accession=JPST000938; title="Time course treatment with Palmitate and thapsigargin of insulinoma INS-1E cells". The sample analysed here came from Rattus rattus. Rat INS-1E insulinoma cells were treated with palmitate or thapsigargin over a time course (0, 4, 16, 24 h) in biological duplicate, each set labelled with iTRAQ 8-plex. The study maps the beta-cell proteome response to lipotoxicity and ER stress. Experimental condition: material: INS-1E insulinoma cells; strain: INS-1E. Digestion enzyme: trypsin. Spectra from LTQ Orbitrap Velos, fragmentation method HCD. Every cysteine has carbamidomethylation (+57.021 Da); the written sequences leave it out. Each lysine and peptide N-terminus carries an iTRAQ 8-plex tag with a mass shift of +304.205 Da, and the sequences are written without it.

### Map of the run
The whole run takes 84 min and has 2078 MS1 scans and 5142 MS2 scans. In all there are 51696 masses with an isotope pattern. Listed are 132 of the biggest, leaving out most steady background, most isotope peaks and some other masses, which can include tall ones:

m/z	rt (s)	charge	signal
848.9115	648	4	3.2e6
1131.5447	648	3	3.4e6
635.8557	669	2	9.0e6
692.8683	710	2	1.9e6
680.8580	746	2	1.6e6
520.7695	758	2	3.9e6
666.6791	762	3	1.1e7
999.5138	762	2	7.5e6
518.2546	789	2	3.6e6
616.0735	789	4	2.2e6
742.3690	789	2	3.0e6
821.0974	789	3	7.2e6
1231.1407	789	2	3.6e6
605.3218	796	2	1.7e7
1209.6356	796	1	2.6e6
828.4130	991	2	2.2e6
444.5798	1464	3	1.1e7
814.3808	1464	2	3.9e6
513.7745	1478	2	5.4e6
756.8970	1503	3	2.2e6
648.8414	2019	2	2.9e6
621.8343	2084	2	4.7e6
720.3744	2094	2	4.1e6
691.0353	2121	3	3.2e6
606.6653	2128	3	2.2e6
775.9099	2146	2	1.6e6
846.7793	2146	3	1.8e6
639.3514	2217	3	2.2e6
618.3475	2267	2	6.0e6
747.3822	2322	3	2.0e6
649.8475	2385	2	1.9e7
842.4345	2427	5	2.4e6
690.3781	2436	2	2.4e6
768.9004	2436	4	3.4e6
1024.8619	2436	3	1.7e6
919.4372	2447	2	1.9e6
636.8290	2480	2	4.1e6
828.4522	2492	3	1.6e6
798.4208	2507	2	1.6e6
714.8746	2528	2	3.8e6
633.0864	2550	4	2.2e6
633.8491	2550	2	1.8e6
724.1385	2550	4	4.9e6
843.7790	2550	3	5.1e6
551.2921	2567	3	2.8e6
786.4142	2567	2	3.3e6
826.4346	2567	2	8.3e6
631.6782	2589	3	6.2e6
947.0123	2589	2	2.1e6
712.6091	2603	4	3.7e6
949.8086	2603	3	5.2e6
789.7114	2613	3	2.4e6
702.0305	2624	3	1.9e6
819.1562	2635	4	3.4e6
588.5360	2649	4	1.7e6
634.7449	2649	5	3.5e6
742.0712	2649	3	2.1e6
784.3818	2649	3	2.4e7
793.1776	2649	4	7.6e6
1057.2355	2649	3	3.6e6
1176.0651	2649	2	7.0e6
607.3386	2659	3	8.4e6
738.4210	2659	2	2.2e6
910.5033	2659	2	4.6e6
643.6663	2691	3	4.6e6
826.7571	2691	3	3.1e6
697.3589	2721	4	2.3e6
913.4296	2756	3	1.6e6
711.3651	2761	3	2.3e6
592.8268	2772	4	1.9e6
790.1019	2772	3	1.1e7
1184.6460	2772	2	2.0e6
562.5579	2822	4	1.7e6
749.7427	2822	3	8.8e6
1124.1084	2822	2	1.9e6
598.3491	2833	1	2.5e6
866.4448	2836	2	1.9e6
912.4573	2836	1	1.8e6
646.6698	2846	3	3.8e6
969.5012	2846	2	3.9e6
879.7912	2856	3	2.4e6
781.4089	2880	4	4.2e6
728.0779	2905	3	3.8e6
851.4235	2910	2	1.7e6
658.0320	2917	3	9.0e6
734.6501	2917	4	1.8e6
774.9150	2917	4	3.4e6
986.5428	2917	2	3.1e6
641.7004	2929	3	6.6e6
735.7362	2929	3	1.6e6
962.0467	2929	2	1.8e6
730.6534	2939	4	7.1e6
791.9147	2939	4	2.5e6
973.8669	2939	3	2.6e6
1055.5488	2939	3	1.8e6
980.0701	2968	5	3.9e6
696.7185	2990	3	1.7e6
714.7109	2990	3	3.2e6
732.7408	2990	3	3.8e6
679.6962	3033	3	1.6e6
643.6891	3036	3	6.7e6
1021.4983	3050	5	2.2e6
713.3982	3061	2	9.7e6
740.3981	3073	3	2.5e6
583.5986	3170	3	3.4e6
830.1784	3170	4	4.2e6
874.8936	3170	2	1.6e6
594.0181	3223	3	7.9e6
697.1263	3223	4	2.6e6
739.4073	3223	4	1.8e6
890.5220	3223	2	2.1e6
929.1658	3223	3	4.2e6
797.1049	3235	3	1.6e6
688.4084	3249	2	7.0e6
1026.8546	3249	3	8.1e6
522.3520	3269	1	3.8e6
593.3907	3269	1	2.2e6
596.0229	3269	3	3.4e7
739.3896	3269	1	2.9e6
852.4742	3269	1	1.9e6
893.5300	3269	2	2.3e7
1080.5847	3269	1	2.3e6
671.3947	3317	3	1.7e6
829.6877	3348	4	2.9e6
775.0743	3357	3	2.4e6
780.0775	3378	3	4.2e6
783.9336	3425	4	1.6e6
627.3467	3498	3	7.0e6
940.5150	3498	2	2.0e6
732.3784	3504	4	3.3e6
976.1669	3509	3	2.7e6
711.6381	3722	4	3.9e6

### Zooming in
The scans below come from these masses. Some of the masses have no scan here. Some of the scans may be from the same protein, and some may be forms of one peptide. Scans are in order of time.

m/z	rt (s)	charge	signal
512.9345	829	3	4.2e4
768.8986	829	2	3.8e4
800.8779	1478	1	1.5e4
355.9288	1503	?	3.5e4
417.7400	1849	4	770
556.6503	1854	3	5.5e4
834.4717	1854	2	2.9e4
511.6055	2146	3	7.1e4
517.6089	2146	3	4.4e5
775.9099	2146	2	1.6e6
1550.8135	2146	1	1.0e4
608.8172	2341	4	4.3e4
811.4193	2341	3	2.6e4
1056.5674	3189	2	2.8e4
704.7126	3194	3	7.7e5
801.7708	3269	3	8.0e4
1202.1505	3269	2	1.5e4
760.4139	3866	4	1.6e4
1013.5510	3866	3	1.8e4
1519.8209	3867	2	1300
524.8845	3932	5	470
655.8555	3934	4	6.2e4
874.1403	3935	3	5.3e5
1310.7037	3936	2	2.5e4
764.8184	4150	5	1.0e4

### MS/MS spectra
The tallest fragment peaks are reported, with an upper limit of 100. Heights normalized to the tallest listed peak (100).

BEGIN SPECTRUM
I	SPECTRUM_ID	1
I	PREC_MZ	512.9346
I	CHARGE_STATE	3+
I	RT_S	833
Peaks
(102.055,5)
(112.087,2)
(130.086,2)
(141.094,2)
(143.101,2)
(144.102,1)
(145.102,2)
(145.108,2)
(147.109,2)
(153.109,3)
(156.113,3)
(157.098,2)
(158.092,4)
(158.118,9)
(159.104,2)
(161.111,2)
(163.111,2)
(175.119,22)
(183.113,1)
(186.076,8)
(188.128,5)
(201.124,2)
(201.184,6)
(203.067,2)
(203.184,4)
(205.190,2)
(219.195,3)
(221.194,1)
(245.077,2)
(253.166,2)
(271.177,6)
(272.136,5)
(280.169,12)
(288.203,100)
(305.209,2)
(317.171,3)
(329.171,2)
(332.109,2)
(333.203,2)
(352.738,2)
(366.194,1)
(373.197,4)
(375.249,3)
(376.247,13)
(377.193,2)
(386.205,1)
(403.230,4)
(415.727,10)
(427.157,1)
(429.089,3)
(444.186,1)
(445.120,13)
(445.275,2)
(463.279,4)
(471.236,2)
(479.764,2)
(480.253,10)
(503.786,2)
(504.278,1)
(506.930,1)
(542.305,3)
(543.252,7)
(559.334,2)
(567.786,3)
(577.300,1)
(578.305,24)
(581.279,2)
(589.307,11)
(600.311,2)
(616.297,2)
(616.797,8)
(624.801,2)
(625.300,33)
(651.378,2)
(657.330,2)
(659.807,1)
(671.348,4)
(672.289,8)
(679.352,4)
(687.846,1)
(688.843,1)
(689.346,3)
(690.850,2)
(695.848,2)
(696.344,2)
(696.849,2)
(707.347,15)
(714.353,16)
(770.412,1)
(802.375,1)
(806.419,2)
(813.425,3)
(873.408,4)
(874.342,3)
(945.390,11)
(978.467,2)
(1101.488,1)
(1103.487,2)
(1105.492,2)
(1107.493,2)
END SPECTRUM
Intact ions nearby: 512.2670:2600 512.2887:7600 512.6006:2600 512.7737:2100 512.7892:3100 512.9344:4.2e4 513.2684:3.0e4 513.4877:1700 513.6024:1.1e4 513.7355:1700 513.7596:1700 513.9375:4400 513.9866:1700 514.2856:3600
Matches: {"ASDEVGDRDLR": "confident, 99%"}
Peak assignments:
  102.055 imm E
  112.087 imm R-NH3
  157.098 internal VG
  158.092 y1-NH3
  175.119 y1
  203.067 internal SD
  245.077 internal DE
  271.177 y2-NH3
  272.136 internal DR
  280.169 y4++
  288.203 y2
  305.209 tag ion
  329.171 y5-NH3++
  332.109 internal SDE
  366.194 y6++
  376.247 b1
  386.205 y3-NH3
  403.230 y3
  415.727 y7++
  444.186 internal GDRD
  445.275 b2-H2O
  463.279 b2
  471.236 y8-H2O++
  480.253 y8++
  506.930 precursor-H2O+++
  542.305 y4-NH3
  559.334 y4
  567.786 b8++
  578.305 b3
  581.279 y10++
  616.297 b9-H2O++
  616.797 b9-NH3++
  625.300 b9++
  657.330 y5-NH3
  679.352 a4
  689.346 b4-H2O
  707.347 b4
  714.353 y6-NH3
  806.419 b5
  813.425 y7-NH3
  978.467 b7

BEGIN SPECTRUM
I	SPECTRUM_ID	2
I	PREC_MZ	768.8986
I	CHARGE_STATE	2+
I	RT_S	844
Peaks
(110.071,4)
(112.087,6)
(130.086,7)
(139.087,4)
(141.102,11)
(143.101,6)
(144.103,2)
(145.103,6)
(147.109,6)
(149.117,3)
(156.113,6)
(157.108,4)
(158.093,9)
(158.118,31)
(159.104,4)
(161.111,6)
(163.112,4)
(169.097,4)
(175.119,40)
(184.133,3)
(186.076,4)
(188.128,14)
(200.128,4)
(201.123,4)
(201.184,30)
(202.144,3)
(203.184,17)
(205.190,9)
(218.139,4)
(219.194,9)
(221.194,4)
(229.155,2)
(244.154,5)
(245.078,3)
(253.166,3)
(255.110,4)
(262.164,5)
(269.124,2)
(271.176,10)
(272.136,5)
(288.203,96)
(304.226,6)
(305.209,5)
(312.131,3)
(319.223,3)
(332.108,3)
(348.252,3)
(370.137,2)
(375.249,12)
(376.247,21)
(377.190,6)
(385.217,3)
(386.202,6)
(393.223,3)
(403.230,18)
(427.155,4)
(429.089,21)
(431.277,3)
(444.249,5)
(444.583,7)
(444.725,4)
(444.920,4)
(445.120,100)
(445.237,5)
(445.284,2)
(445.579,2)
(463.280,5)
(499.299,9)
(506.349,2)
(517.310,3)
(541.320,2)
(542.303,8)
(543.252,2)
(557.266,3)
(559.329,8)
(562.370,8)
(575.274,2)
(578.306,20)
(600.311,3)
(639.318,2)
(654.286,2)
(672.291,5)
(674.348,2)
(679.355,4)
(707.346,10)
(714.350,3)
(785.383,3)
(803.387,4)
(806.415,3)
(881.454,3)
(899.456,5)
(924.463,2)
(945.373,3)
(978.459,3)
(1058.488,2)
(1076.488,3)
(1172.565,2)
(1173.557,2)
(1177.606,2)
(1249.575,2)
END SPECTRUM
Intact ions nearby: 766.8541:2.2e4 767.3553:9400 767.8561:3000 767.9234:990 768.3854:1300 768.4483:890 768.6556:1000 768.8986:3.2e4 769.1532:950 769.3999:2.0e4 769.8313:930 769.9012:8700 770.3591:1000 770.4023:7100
The same neutral mass as scan 1, in a different charge state and at about the same time. Recurring here: scan 1's b3, b4, b5, b7, y1, y2, y3 and y4.
Matches: {"ASDEVGDRDLR": "confident, 99%"}
Peak assignments:
  112.087 imm R-NH3
  157.108 y1-H2O
  158.093 y1-NH3
  175.119 y1
  271.176 y2-NH3
  288.203 y2
  305.209 tag ion
  332.108 internal SDE
  348.252 a1
  376.247 b1
  385.217 y3-H2O
  386.202 y3-NH3
  403.230 y3
  463.280 b2
  541.320 y4-H2O
  542.303 y4-NH3
  559.329 y4
  578.306 b3
  674.348 y5
  679.355 a4
  707.346 b4
  714.350 y6-NH3
  806.415 b5
  978.459 b7
  1249.575 b9

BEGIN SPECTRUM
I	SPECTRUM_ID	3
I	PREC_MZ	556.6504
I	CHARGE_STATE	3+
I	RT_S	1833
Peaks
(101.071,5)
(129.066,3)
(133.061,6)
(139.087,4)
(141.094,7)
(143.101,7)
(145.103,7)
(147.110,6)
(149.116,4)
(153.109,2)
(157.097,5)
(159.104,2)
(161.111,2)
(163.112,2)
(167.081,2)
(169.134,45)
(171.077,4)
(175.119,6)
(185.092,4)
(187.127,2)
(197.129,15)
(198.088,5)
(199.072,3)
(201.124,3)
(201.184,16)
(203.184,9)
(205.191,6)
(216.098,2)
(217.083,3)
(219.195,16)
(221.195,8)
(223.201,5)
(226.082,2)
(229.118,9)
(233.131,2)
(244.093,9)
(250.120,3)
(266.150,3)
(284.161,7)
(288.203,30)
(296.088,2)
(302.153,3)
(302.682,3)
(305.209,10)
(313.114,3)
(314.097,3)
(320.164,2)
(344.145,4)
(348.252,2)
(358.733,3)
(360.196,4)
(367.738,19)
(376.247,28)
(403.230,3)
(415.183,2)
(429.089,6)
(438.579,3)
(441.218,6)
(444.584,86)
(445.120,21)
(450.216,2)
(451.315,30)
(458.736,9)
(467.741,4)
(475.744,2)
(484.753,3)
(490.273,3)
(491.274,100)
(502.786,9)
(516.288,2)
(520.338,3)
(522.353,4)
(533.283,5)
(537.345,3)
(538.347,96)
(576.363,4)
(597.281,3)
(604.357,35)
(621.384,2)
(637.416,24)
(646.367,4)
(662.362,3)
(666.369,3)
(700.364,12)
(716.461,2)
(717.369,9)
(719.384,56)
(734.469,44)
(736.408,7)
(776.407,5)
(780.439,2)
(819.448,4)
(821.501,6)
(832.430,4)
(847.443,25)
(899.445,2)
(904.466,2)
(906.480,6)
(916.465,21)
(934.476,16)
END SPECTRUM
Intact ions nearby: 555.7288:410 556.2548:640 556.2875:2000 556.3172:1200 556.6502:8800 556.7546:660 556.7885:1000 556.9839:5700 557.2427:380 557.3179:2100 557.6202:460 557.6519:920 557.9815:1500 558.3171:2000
Matches: {"ADIDQSPVSK": "confident, 99%"}
Peak assignments:
  101.071 imm Q
  157.097 internal SP-CO
  167.081 internal SP-H2O
  169.134 internal PV-CO
  185.092 internal SP
  197.129 internal PV
  198.088 internal QS-H2O
  201.124 internal DI-CO
  216.098 internal QS
  229.118 internal DI
  244.093 internal DQ
  266.150 internal SPV-H2O
  284.161 internal SPV
  305.209 tag ion
  344.145 internal DID
  348.252 a1
  358.733 y4-H2O++
  367.738 y4++
  376.247 b1
  451.315 y1
  491.274 b2
  520.338 y2-H2O
  538.347 y2
  576.363 a3
  604.357 b3
  637.416 y3
  716.461 y4-H2O
  719.384 b4
  734.469 y4
  819.448 a5
  821.501 y5
  847.443 b5
  906.480 a6
  916.465 b6-H2O
  934.476 b6

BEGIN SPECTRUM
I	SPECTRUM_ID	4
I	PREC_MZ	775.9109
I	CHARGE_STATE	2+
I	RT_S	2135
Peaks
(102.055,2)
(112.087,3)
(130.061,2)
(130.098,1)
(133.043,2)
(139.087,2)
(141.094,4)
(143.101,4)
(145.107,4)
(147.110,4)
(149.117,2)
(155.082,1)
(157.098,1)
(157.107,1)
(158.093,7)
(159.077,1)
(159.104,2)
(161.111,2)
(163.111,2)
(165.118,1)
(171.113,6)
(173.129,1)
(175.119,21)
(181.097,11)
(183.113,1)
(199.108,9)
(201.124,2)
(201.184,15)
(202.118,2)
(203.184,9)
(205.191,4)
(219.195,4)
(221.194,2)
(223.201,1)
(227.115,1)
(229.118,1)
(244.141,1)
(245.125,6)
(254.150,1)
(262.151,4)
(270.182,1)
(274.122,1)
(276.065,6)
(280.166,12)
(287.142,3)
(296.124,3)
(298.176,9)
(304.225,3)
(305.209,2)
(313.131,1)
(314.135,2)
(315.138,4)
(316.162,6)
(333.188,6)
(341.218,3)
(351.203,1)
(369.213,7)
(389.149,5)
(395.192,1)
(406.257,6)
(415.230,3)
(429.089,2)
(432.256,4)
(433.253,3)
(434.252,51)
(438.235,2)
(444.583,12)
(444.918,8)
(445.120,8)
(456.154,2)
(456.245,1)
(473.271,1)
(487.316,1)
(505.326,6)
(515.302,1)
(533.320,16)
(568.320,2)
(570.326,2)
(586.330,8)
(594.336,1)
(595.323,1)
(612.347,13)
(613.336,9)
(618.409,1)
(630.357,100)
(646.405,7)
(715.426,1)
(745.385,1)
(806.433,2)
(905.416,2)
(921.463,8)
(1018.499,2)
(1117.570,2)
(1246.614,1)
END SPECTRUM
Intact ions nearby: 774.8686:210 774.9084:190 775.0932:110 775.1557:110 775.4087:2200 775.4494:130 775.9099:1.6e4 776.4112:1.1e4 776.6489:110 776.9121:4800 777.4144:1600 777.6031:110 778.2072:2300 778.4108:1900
Matches: {"EVLCDPTVASR": "confident, 99%"}
Peak assignments:
  102.055 imm E
  112.087 imm R-NH3
  133.043 imm C(cam)
  157.107 y1-H2O
  158.093 y1-NH3
  159.077 internal AS
  171.113 internal VA
  173.129 internal TV-CO
  175.119 y1
  181.097 internal PT-H2O
  183.113 internal TV-H2O
  199.108 internal PT
  201.124 internal TV
  244.141 y2-H2O
  245.125 y2-NH3
  262.151 y2
  274.122 internal LC
  276.065 internal CD
  280.166 internal PTV-H2O
  296.124 internal DPT-H2O
  298.176 internal PTV
  305.209 tag ion
  314.135 internal DPT
  316.162 y3-NH3
  333.188 y3
  369.213 internal PTVA
  389.149 internal LCD
  406.257 a1
  415.230 y4-NH3
  432.256 y4
  434.252 b1
  456.245 internal PTVAS
  505.326 a2
  533.320 b2
  612.347 y6-H2O
  613.336 y6-NH3
  618.409 a3
  630.357 y6
  646.405 b3
  745.385 y7
  806.433 b4
  905.416 y8
  921.463 b5
  1117.570 y10

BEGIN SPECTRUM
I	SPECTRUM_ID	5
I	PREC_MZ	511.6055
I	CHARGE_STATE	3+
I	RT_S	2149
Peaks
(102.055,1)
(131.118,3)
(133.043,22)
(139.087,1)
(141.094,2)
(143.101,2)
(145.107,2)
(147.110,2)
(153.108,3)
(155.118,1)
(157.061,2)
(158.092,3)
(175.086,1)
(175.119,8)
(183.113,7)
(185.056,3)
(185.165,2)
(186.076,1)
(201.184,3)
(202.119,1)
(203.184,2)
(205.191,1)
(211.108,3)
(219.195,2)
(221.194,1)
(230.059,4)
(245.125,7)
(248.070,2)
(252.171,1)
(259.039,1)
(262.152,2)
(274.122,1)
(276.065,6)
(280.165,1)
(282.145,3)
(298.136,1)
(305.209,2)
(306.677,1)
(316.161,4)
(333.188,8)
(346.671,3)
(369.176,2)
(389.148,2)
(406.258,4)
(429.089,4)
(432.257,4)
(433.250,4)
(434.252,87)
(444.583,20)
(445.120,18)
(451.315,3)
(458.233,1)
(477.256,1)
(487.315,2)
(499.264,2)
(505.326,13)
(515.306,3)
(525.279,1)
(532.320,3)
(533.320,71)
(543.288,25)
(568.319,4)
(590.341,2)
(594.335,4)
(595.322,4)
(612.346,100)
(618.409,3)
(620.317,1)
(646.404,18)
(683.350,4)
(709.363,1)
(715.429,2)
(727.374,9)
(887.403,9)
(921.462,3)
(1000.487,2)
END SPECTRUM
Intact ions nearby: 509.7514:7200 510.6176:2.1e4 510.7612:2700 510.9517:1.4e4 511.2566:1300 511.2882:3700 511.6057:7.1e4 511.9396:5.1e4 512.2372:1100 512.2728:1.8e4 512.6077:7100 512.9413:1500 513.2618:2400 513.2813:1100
Against scan 4, the neutral mass is about 18.01 Da lighter. The peaks in common include that scan's b1, b2, b3, b5, y1, y2, y3 and y4. Shifted by that mass: scan 4's y6 to 612.346, y7 to 727.374, y8 to 887.403.
Matches: {"EVLCDPT(-18.01)VASR": "probable, 90%"}
Peak assignments:
  102.055 imm E
  133.043 imm C(cam)
  155.118 internal T(-18.01)V-CO
  158.092 y1-NH3
  175.119 y1
  183.113 internal T(-18.01)V
  245.125 y2-NH3
  248.070 internal CD-CO
  262.152 y2
  274.122 internal LC
  276.065 internal CD
  280.165 internal PT(-18.01)V
  305.209 tag ion
  306.677 y6++
  316.161 y3-NH3
  333.188 y3
  389.148 internal LCD
  406.258 a1
  432.257 y4
  434.252 b1
  505.326 a2
  533.320 b2
  594.335 y6-H2O
  595.322 y6-NH3
  612.346 y6
  618.409 a3
  646.404 b3
  709.363 y7-H2O
  727.374 y7
  887.403 y8
  921.462 b5
  1000.487 y9

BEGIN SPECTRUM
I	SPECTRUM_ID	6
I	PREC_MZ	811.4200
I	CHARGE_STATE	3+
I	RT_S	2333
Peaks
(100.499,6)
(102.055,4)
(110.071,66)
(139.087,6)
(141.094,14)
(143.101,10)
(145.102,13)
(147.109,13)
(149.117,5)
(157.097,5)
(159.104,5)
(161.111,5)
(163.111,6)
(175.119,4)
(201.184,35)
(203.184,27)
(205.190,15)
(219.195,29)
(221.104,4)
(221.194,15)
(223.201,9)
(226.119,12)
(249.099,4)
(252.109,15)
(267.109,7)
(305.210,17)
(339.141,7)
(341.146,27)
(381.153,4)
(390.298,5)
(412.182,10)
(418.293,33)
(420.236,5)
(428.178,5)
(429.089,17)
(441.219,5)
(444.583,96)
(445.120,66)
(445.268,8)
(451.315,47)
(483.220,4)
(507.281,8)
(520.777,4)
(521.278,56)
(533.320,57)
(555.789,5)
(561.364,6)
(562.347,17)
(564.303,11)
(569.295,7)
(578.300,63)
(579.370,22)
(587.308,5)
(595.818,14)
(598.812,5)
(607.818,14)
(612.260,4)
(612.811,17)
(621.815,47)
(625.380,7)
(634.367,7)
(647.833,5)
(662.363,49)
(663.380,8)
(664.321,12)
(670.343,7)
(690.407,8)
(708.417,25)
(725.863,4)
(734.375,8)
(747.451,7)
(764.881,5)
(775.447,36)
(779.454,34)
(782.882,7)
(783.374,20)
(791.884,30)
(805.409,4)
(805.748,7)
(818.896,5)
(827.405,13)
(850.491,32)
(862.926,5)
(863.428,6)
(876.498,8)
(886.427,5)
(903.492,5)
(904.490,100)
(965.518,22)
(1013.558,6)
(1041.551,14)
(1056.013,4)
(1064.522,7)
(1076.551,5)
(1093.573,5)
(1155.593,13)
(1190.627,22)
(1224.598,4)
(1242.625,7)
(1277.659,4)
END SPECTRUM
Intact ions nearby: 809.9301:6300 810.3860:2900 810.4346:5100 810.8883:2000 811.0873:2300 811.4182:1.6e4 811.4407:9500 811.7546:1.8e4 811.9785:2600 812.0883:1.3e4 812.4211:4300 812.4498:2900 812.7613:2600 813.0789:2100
Matches: {"IDEIEHNSPQDAAEQK": "confident, 99%"}
Peak assignments:
  102.055 imm E
  110.071 imm H
  226.119 internal PQ
  249.099 internal EH-H2O
  252.109 internal HN
  267.109 internal EH
  305.210 tag ion
  339.141 internal HNS
  341.146 internal PQD
  381.153 internal EHN
  390.298 a1
  412.182 internal PQDA
  418.293 b1
  428.178 internal SPQD
  451.315 y1
  483.220 internal PQDAA
  521.278 b6++
  533.320 b2
  561.364 y2-H2O
  562.347 y2-NH3
  569.295 b7-H2O++
  578.300 b7++
  579.370 y2
  587.308 y8-NH3++
  595.818 y8++
  612.260 internal PQDAAE
  612.811 b8-H2O++
  621.815 b8++
  634.367 a3
  662.363 b3
  670.343 b9++
  690.407 y3-H2O
  708.417 y3
  725.863 b10-NH3++
  734.375 b10++
  747.451 a4
  764.881 y11++
  775.447 b4
  779.454 y4
  782.882 b11-H2O++
  783.374 b11-NH3++
  791.884 b11++
  805.409 precursor-H2O+++
  805.748 precursor-NH3+++
  818.896 b12-NH3++
  827.405 b12++
  850.491 y5
  862.926 b13++
  863.428 b13++ isotope
  876.498 a5
  904.490 b5
  965.518 y6
  1013.558 a6
  1041.551 b6
  1076.551 y7-NH3
  1093.573 y7
  1155.593 b7
  1190.627 y8
  1242.625 b8
  1277.659 y9

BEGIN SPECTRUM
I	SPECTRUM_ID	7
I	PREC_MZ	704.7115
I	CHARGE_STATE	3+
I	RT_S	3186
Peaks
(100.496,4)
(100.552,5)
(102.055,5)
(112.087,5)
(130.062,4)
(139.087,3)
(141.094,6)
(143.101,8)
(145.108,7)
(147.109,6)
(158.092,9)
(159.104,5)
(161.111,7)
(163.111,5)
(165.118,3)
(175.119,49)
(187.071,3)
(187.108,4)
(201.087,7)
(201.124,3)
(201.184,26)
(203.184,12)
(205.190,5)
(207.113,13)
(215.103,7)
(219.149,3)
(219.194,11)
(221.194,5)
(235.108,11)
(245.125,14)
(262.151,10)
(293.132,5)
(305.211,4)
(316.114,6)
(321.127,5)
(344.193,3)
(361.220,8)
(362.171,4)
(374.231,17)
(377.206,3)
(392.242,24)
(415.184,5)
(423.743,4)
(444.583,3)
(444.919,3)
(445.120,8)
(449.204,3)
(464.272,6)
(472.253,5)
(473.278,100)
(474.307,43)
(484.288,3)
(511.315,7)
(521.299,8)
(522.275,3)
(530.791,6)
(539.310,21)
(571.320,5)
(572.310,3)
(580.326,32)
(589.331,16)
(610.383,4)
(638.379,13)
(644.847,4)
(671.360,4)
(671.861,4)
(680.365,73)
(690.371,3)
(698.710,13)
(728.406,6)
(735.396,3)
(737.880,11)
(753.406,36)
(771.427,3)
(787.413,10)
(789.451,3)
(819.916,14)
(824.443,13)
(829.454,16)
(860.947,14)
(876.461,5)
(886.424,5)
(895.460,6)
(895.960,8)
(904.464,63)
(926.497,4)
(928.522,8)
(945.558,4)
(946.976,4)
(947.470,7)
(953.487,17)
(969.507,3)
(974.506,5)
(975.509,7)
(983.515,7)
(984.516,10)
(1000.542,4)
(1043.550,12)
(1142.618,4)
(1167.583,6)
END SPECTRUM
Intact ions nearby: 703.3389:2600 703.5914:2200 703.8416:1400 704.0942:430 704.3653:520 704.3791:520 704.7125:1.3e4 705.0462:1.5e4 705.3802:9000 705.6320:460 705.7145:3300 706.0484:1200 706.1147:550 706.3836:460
Matches: {"SFVDAEVDVTRDIVSR": "confident, 99%"}
Peak assignments:
  102.055 imm E
  112.087 imm R-NH3
  158.092 y1-NH3
  175.119 y1
  187.071 internal DA
  187.108 internal VS
  201.087 internal AE
  201.124 internal VT
  215.103 internal VD
  245.125 y2-NH3
  262.151 y2
  305.211 tag ion
  316.114 internal DAE
  344.193 y3-NH3
  361.220 y3
  362.171 internal FVD
  392.242 b1
  415.184 internal VDAE
  423.743 y7++
  464.272 y8-H2O++
  472.253 internal DVTR
  473.278 y8++
  474.307 y4
  484.288 internal RDIV
  511.315 a2
  521.299 b2-H2O
  522.275 y9-NH3++
  530.791 y9++
  539.310 b2
  571.320 y5-H2O
  572.310 y5-NH3
  580.326 y10++
  589.331 y5
  610.383 a3
  638.379 b3
  644.847 y11++
  671.360 y12-H2O++
  671.861 y12-H2O++ isotope
  680.365 y12++
  698.710 precursor-H2O+++
  728.406 y6-NH3
  735.396 b4-H2O
  737.880 y13++
  753.406 b4
  787.413 y14++
  819.916 b12++
  824.443 b5
  829.454 y7-NH3
  860.947 y15++
  876.461 b13++
  928.522 y8-NH3
  953.487 b6
  969.507 b15++
  1043.550 y9-NH3
  1142.618 y10-NH3
  1167.583 b8

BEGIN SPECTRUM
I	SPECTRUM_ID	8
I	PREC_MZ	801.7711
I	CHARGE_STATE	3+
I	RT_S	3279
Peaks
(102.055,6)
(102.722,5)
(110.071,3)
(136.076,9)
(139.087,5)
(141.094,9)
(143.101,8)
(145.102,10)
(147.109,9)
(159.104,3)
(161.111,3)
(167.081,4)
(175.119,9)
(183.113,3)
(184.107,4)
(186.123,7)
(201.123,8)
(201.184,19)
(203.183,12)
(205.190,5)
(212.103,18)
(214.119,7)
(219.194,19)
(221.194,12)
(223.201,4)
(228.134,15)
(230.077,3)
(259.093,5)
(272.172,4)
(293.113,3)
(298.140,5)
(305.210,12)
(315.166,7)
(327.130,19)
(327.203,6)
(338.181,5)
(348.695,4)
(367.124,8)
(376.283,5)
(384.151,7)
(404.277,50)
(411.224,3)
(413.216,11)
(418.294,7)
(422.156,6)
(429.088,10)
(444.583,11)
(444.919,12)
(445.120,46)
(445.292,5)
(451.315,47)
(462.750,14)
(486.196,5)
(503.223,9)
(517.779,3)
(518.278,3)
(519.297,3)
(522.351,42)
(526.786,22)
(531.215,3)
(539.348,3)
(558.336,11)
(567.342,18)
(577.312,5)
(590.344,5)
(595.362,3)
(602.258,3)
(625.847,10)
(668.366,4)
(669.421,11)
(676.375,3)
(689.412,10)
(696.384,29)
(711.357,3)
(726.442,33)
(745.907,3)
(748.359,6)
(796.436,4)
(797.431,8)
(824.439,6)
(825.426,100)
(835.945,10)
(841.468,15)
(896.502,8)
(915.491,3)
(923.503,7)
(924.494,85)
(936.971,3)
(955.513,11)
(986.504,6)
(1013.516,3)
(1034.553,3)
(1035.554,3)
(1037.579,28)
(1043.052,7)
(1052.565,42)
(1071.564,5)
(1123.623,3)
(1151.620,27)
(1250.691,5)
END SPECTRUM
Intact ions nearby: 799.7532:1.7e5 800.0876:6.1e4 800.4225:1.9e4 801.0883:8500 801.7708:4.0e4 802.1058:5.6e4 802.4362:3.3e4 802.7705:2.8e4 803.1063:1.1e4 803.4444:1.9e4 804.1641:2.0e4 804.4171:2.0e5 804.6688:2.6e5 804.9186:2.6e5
Matches: {"VYEEVLNVTPNDGFAK": "confident, 99%"}
Peak assignments:
  102.055 imm E
  136.076 imm Y
  183.113 internal VT-H2O
  184.107 internal PN-CO
  186.123 internal NV-CO
  201.123 internal VT
  212.103 internal PN
  214.119 internal NV
  228.134 internal LN
  230.077 internal ND
  259.093 internal EE
  293.113 internal YE
  305.210 tag ion
  315.166 internal NVT
  327.130 internal PND
  327.203 internal VLN
  376.283 a1
  384.151 internal PNDG
  404.277 b1
  422.156 internal YEE
  451.315 y1
  517.779 y7-H2O++
  518.278 y7-H2O++ isotope
  522.351 y2
  526.786 y7++
  531.215 internal PNDGF
  539.348 a2
  567.342 b2
  577.312 y8++
  602.258 internal PNDGFA
  669.421 y3
  696.384 b3
  726.442 y4
  797.431 a4
  824.439 y5-NH3
  825.426 b4
  841.468 y5
  896.502 a5
  924.494 b5
  955.513 y6
  1034.553 y7-H2O
  1035.554 y7-H2O isotope
  1037.579 b6
  1052.565 y7
  1123.623 a7
  1151.620 b7
  1250.691 b8

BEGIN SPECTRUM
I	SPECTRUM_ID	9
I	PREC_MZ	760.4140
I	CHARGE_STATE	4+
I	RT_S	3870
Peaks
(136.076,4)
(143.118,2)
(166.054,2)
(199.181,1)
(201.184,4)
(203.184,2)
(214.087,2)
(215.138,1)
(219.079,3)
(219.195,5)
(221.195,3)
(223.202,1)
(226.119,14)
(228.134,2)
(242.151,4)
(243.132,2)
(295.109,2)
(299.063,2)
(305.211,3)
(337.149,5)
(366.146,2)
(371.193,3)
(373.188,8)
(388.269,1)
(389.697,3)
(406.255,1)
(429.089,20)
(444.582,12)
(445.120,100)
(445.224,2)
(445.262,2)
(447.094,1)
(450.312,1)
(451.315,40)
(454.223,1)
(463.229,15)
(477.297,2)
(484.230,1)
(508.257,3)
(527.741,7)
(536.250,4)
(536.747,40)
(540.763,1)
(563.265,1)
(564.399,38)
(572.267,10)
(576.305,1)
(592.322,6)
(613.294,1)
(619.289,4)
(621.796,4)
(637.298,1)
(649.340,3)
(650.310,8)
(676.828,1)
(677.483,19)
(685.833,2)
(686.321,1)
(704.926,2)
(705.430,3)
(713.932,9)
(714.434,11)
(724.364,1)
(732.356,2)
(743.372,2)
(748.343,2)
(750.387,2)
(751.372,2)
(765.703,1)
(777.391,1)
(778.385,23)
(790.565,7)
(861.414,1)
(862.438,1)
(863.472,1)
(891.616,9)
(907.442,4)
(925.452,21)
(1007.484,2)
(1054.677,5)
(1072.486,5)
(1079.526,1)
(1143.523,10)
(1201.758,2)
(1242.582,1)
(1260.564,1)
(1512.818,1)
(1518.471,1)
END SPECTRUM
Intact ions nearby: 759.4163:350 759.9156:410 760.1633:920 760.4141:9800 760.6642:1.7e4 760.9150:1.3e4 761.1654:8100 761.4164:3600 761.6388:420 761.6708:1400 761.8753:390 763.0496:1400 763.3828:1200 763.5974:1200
Matches: {"TADGEFM(+15.99)AVGAIEPQFYTLLLK": "confident, 99%"}
Peak assignments:
  136.076 imm Y
  228.134 internal AVG
  242.151 internal GAI
  305.211 tag ion
  366.146 internal FM(+15.99)A
  371.193 internal GAIE
  373.188 internal PQF
  406.255 b1
  451.315 y1
  477.297 b2
  536.250 internal PQFY
  564.399 y2
  592.322 b3
  637.298 internal PQFYT
  649.340 b4
  677.483 y3
  704.926 y9-H2O++
  705.430 y9-H2O++ isotope
  713.932 y9++
  714.434 y9++ isotope
  750.387 a5
  778.385 b5
  790.565 y4
  891.616 y5
  907.442 b6-H2O
  925.452 b6
  1054.677 y6
  1072.486 b7
  1079.526 b8-CH4SO
  1143.523 b8
  1201.758 y7
  1242.582 b9

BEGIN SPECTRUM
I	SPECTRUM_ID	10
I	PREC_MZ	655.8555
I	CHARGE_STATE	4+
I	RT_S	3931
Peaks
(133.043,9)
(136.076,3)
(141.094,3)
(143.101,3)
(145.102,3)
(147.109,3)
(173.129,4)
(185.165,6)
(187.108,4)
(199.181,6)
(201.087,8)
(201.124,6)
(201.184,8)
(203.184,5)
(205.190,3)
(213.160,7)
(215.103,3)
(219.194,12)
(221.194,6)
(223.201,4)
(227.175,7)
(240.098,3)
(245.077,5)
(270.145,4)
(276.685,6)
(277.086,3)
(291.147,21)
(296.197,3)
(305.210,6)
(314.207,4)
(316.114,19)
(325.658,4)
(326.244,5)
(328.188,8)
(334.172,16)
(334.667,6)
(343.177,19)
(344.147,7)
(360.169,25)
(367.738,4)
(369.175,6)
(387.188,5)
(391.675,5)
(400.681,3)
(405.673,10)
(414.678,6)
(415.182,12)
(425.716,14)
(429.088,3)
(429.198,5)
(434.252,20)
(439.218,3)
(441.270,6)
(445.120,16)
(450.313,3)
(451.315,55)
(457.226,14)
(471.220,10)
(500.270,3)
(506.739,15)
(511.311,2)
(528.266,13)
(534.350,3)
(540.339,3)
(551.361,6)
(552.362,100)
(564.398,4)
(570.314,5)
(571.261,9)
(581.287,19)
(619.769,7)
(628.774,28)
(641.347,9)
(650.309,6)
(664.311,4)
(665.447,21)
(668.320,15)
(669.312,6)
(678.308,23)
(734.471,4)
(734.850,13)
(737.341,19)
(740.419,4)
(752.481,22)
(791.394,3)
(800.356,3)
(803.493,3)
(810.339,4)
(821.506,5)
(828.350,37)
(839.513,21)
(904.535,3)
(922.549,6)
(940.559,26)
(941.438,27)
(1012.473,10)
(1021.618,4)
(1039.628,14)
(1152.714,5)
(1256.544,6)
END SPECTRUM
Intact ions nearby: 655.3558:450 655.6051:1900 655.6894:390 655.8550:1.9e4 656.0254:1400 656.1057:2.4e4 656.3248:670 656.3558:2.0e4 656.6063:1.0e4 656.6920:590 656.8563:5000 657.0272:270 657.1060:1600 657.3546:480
Matches: {"EM(+15.99)SCIAEDVIIVTSSLTK": "confident, 99%"}
Peak assignments:
  133.043 imm C(cam)
  173.129 internal VT-CO
  185.165 internal VI-CO
  187.108 internal DV-CO
  199.181 internal II-CO
  201.087 internal AE
  201.124 internal VT
  213.160 internal VI
  215.103 internal DV
  227.175 internal II
  245.077 internal ED
  276.685 y2++
  296.197 internal IVT-H2O
  305.210 tag ion
  314.207 internal IVT
  316.114 internal AED
  326.244 internal VII
  328.188 internal DVI
  344.147 internal EDV
  367.738 y4-H2O++
  415.182 internal AEDV
  429.198 internal IAED
  434.252 b1
  441.270 internal DVII
  451.315 y1
  457.226 internal EDVI
  511.311 y7-H2O++
  534.350 y2-H2O
  552.362 y2
  581.287 b2
  650.309 b3-H2O
  665.447 y3
  668.320 b3
  669.312 b3 isotope
  734.471 y4-H2O
  752.481 y4
  800.356 a4
  810.339 b4-H2O
  821.506 y5-H2O
  828.350 b4
  839.513 y5
  922.549 y6-H2O
  940.559 y6
  941.438 b5
  1012.473 b6
  1021.618 y7-H2O
  1039.628 y7
  1152.714 y8
  1256.544 b8

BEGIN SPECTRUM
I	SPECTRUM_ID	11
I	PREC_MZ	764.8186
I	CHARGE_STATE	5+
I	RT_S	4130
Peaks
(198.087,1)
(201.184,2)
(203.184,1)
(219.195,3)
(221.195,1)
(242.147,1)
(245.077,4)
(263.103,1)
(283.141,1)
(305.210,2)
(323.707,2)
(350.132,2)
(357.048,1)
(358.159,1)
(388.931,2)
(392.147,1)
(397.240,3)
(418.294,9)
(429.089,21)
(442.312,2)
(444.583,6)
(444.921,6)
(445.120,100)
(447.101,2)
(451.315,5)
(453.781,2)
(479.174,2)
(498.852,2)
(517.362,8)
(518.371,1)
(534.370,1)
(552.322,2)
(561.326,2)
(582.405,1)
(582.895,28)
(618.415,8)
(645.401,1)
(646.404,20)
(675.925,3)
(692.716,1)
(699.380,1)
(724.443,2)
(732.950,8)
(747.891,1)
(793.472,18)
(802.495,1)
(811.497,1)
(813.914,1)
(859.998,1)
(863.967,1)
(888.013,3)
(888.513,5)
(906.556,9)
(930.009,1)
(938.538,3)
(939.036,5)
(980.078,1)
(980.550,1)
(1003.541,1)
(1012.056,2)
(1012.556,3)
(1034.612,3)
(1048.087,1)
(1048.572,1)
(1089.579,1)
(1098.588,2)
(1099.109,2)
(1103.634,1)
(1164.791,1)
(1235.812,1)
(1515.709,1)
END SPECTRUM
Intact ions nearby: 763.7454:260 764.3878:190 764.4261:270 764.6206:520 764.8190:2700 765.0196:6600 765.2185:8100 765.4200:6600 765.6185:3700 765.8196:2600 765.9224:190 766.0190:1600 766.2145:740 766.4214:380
Matches: {"IVEFLQSFDEITAM(+15.99)TGD(-18.01)GVNDAPALKK": "possible, 50%", "IVEFLQSFDEITAM(+15.99)T(-18.01)GDGVNDAPALKK": "unlikely, 25%"}
The peaks do not settle the modification site.
Peak assignments (top candidate):
  242.147 internal LQ
  245.077 internal DE
  263.103 internal FD
  305.210 tag ion
  350.132 internal SFD
  358.159 internal DEI
  388.931 y5+++
  392.147 internal FDE
  418.294 b1
  442.312 y2++
  451.315 y1
  479.174 internal SFDE
  498.852 y3++
  517.362 b2
  518.371 b2 isotope
  534.370 y4++
  582.895 y5++
  618.415 y6++
  646.404 b3
  675.925 y7++
  724.443 y8-NH3++
  732.950 y8++
  793.472 b4
  888.013 y12++
  888.513 y12++ isotope
  906.556 b5
  938.538 y13++
  939.036 y13++ isotope
  1003.541 y14-NH3++
  1012.056 y14++
  1012.556 y14++ isotope
  1034.612 b6
  1089.579 y16-NH3++
  1103.634 b7-H2O
  1164.791 y5
  1235.812 y6

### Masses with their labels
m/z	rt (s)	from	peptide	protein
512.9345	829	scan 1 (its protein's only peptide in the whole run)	ASDEVGDRDLR	Txlna (rests on one peptide)
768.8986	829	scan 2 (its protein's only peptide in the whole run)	ASDEVGDRDLR	Txlna (rests on one peptide)
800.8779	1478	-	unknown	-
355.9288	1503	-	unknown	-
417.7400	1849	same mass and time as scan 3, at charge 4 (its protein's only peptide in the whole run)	ADIDQSPVSK	Ppig (rests on one peptide)
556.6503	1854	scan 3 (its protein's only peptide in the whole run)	ADIDQSPVSK	Ppig (rests on one peptide)
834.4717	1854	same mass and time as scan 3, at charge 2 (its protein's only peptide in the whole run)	ADIDQSPVSK	Ppig (rests on one peptide)
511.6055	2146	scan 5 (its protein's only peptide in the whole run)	EVLCDPT(-18.01)VASR	Pelo (rests on one peptide)
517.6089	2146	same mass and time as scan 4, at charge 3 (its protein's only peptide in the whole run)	EVLCDPTVASR	Pelo (rests on one peptide)
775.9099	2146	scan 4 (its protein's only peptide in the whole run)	EVLCDPTVASR	Pelo (rests on one peptide)
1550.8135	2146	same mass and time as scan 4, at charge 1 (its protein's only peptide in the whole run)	EVLCDPTVASR	Pelo (rests on one peptide)
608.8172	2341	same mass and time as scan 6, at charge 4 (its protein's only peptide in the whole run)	IDEIEHNSPQDAAEQK	Fas (rests on one peptide)
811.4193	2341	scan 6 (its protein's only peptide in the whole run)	IDEIEHNSPQDAAEQK	Fas (rests on one peptide)
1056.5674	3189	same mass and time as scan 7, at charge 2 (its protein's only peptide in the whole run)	SFVDAEVDVTRDIVSR	Cdc73 (rests on one peptide)
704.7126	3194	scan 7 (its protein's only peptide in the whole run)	SFVDAEVDVTRDIVSR	Cdc73 (rests on one peptide)
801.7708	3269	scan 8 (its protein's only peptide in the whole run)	VYEEVLNVTPNDGFAK	Asph (rests on one peptide)
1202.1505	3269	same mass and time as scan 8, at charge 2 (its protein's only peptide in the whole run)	VYEEVLNVTPNDGFAK	Asph (rests on one peptide)
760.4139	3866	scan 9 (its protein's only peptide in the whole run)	TADGEFM(+15.99)AVGAIEPQFYTLLLK	Amacr (rests on one peptide)
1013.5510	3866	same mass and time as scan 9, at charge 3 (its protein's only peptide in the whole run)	TADGEFM(+15.99)AVGAIEPQFYTLLLK	Amacr (rests on one peptide)
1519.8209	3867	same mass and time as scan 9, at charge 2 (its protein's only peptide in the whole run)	TADGEFM(+15.99)AVGAIEPQFYTLLLK	Amacr (rests on one peptide)
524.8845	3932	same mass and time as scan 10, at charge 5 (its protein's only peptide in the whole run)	EM(+15.99)SCIAEDVIIVTSSLTK	Copg1 (rests on one peptide)
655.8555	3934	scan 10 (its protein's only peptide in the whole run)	EM(+15.99)SCIAEDVIIVTSSLTK	Copg1 (rests on one peptide)
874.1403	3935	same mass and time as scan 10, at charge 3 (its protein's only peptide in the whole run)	EM(+15.99)SCIAEDVIIVTSSLTK	Copg1 (rests on one peptide)
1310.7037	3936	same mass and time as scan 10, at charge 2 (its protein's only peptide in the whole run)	EM(+15.99)SCIAEDVIIVTSSLTK	Copg1 (rests on one peptide)
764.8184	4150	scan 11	IVEFLQSFDEITAM(+15.99)TGD(-18.01)GVNDAPALKK (uncertain)	Atp2a2, if the peptide is right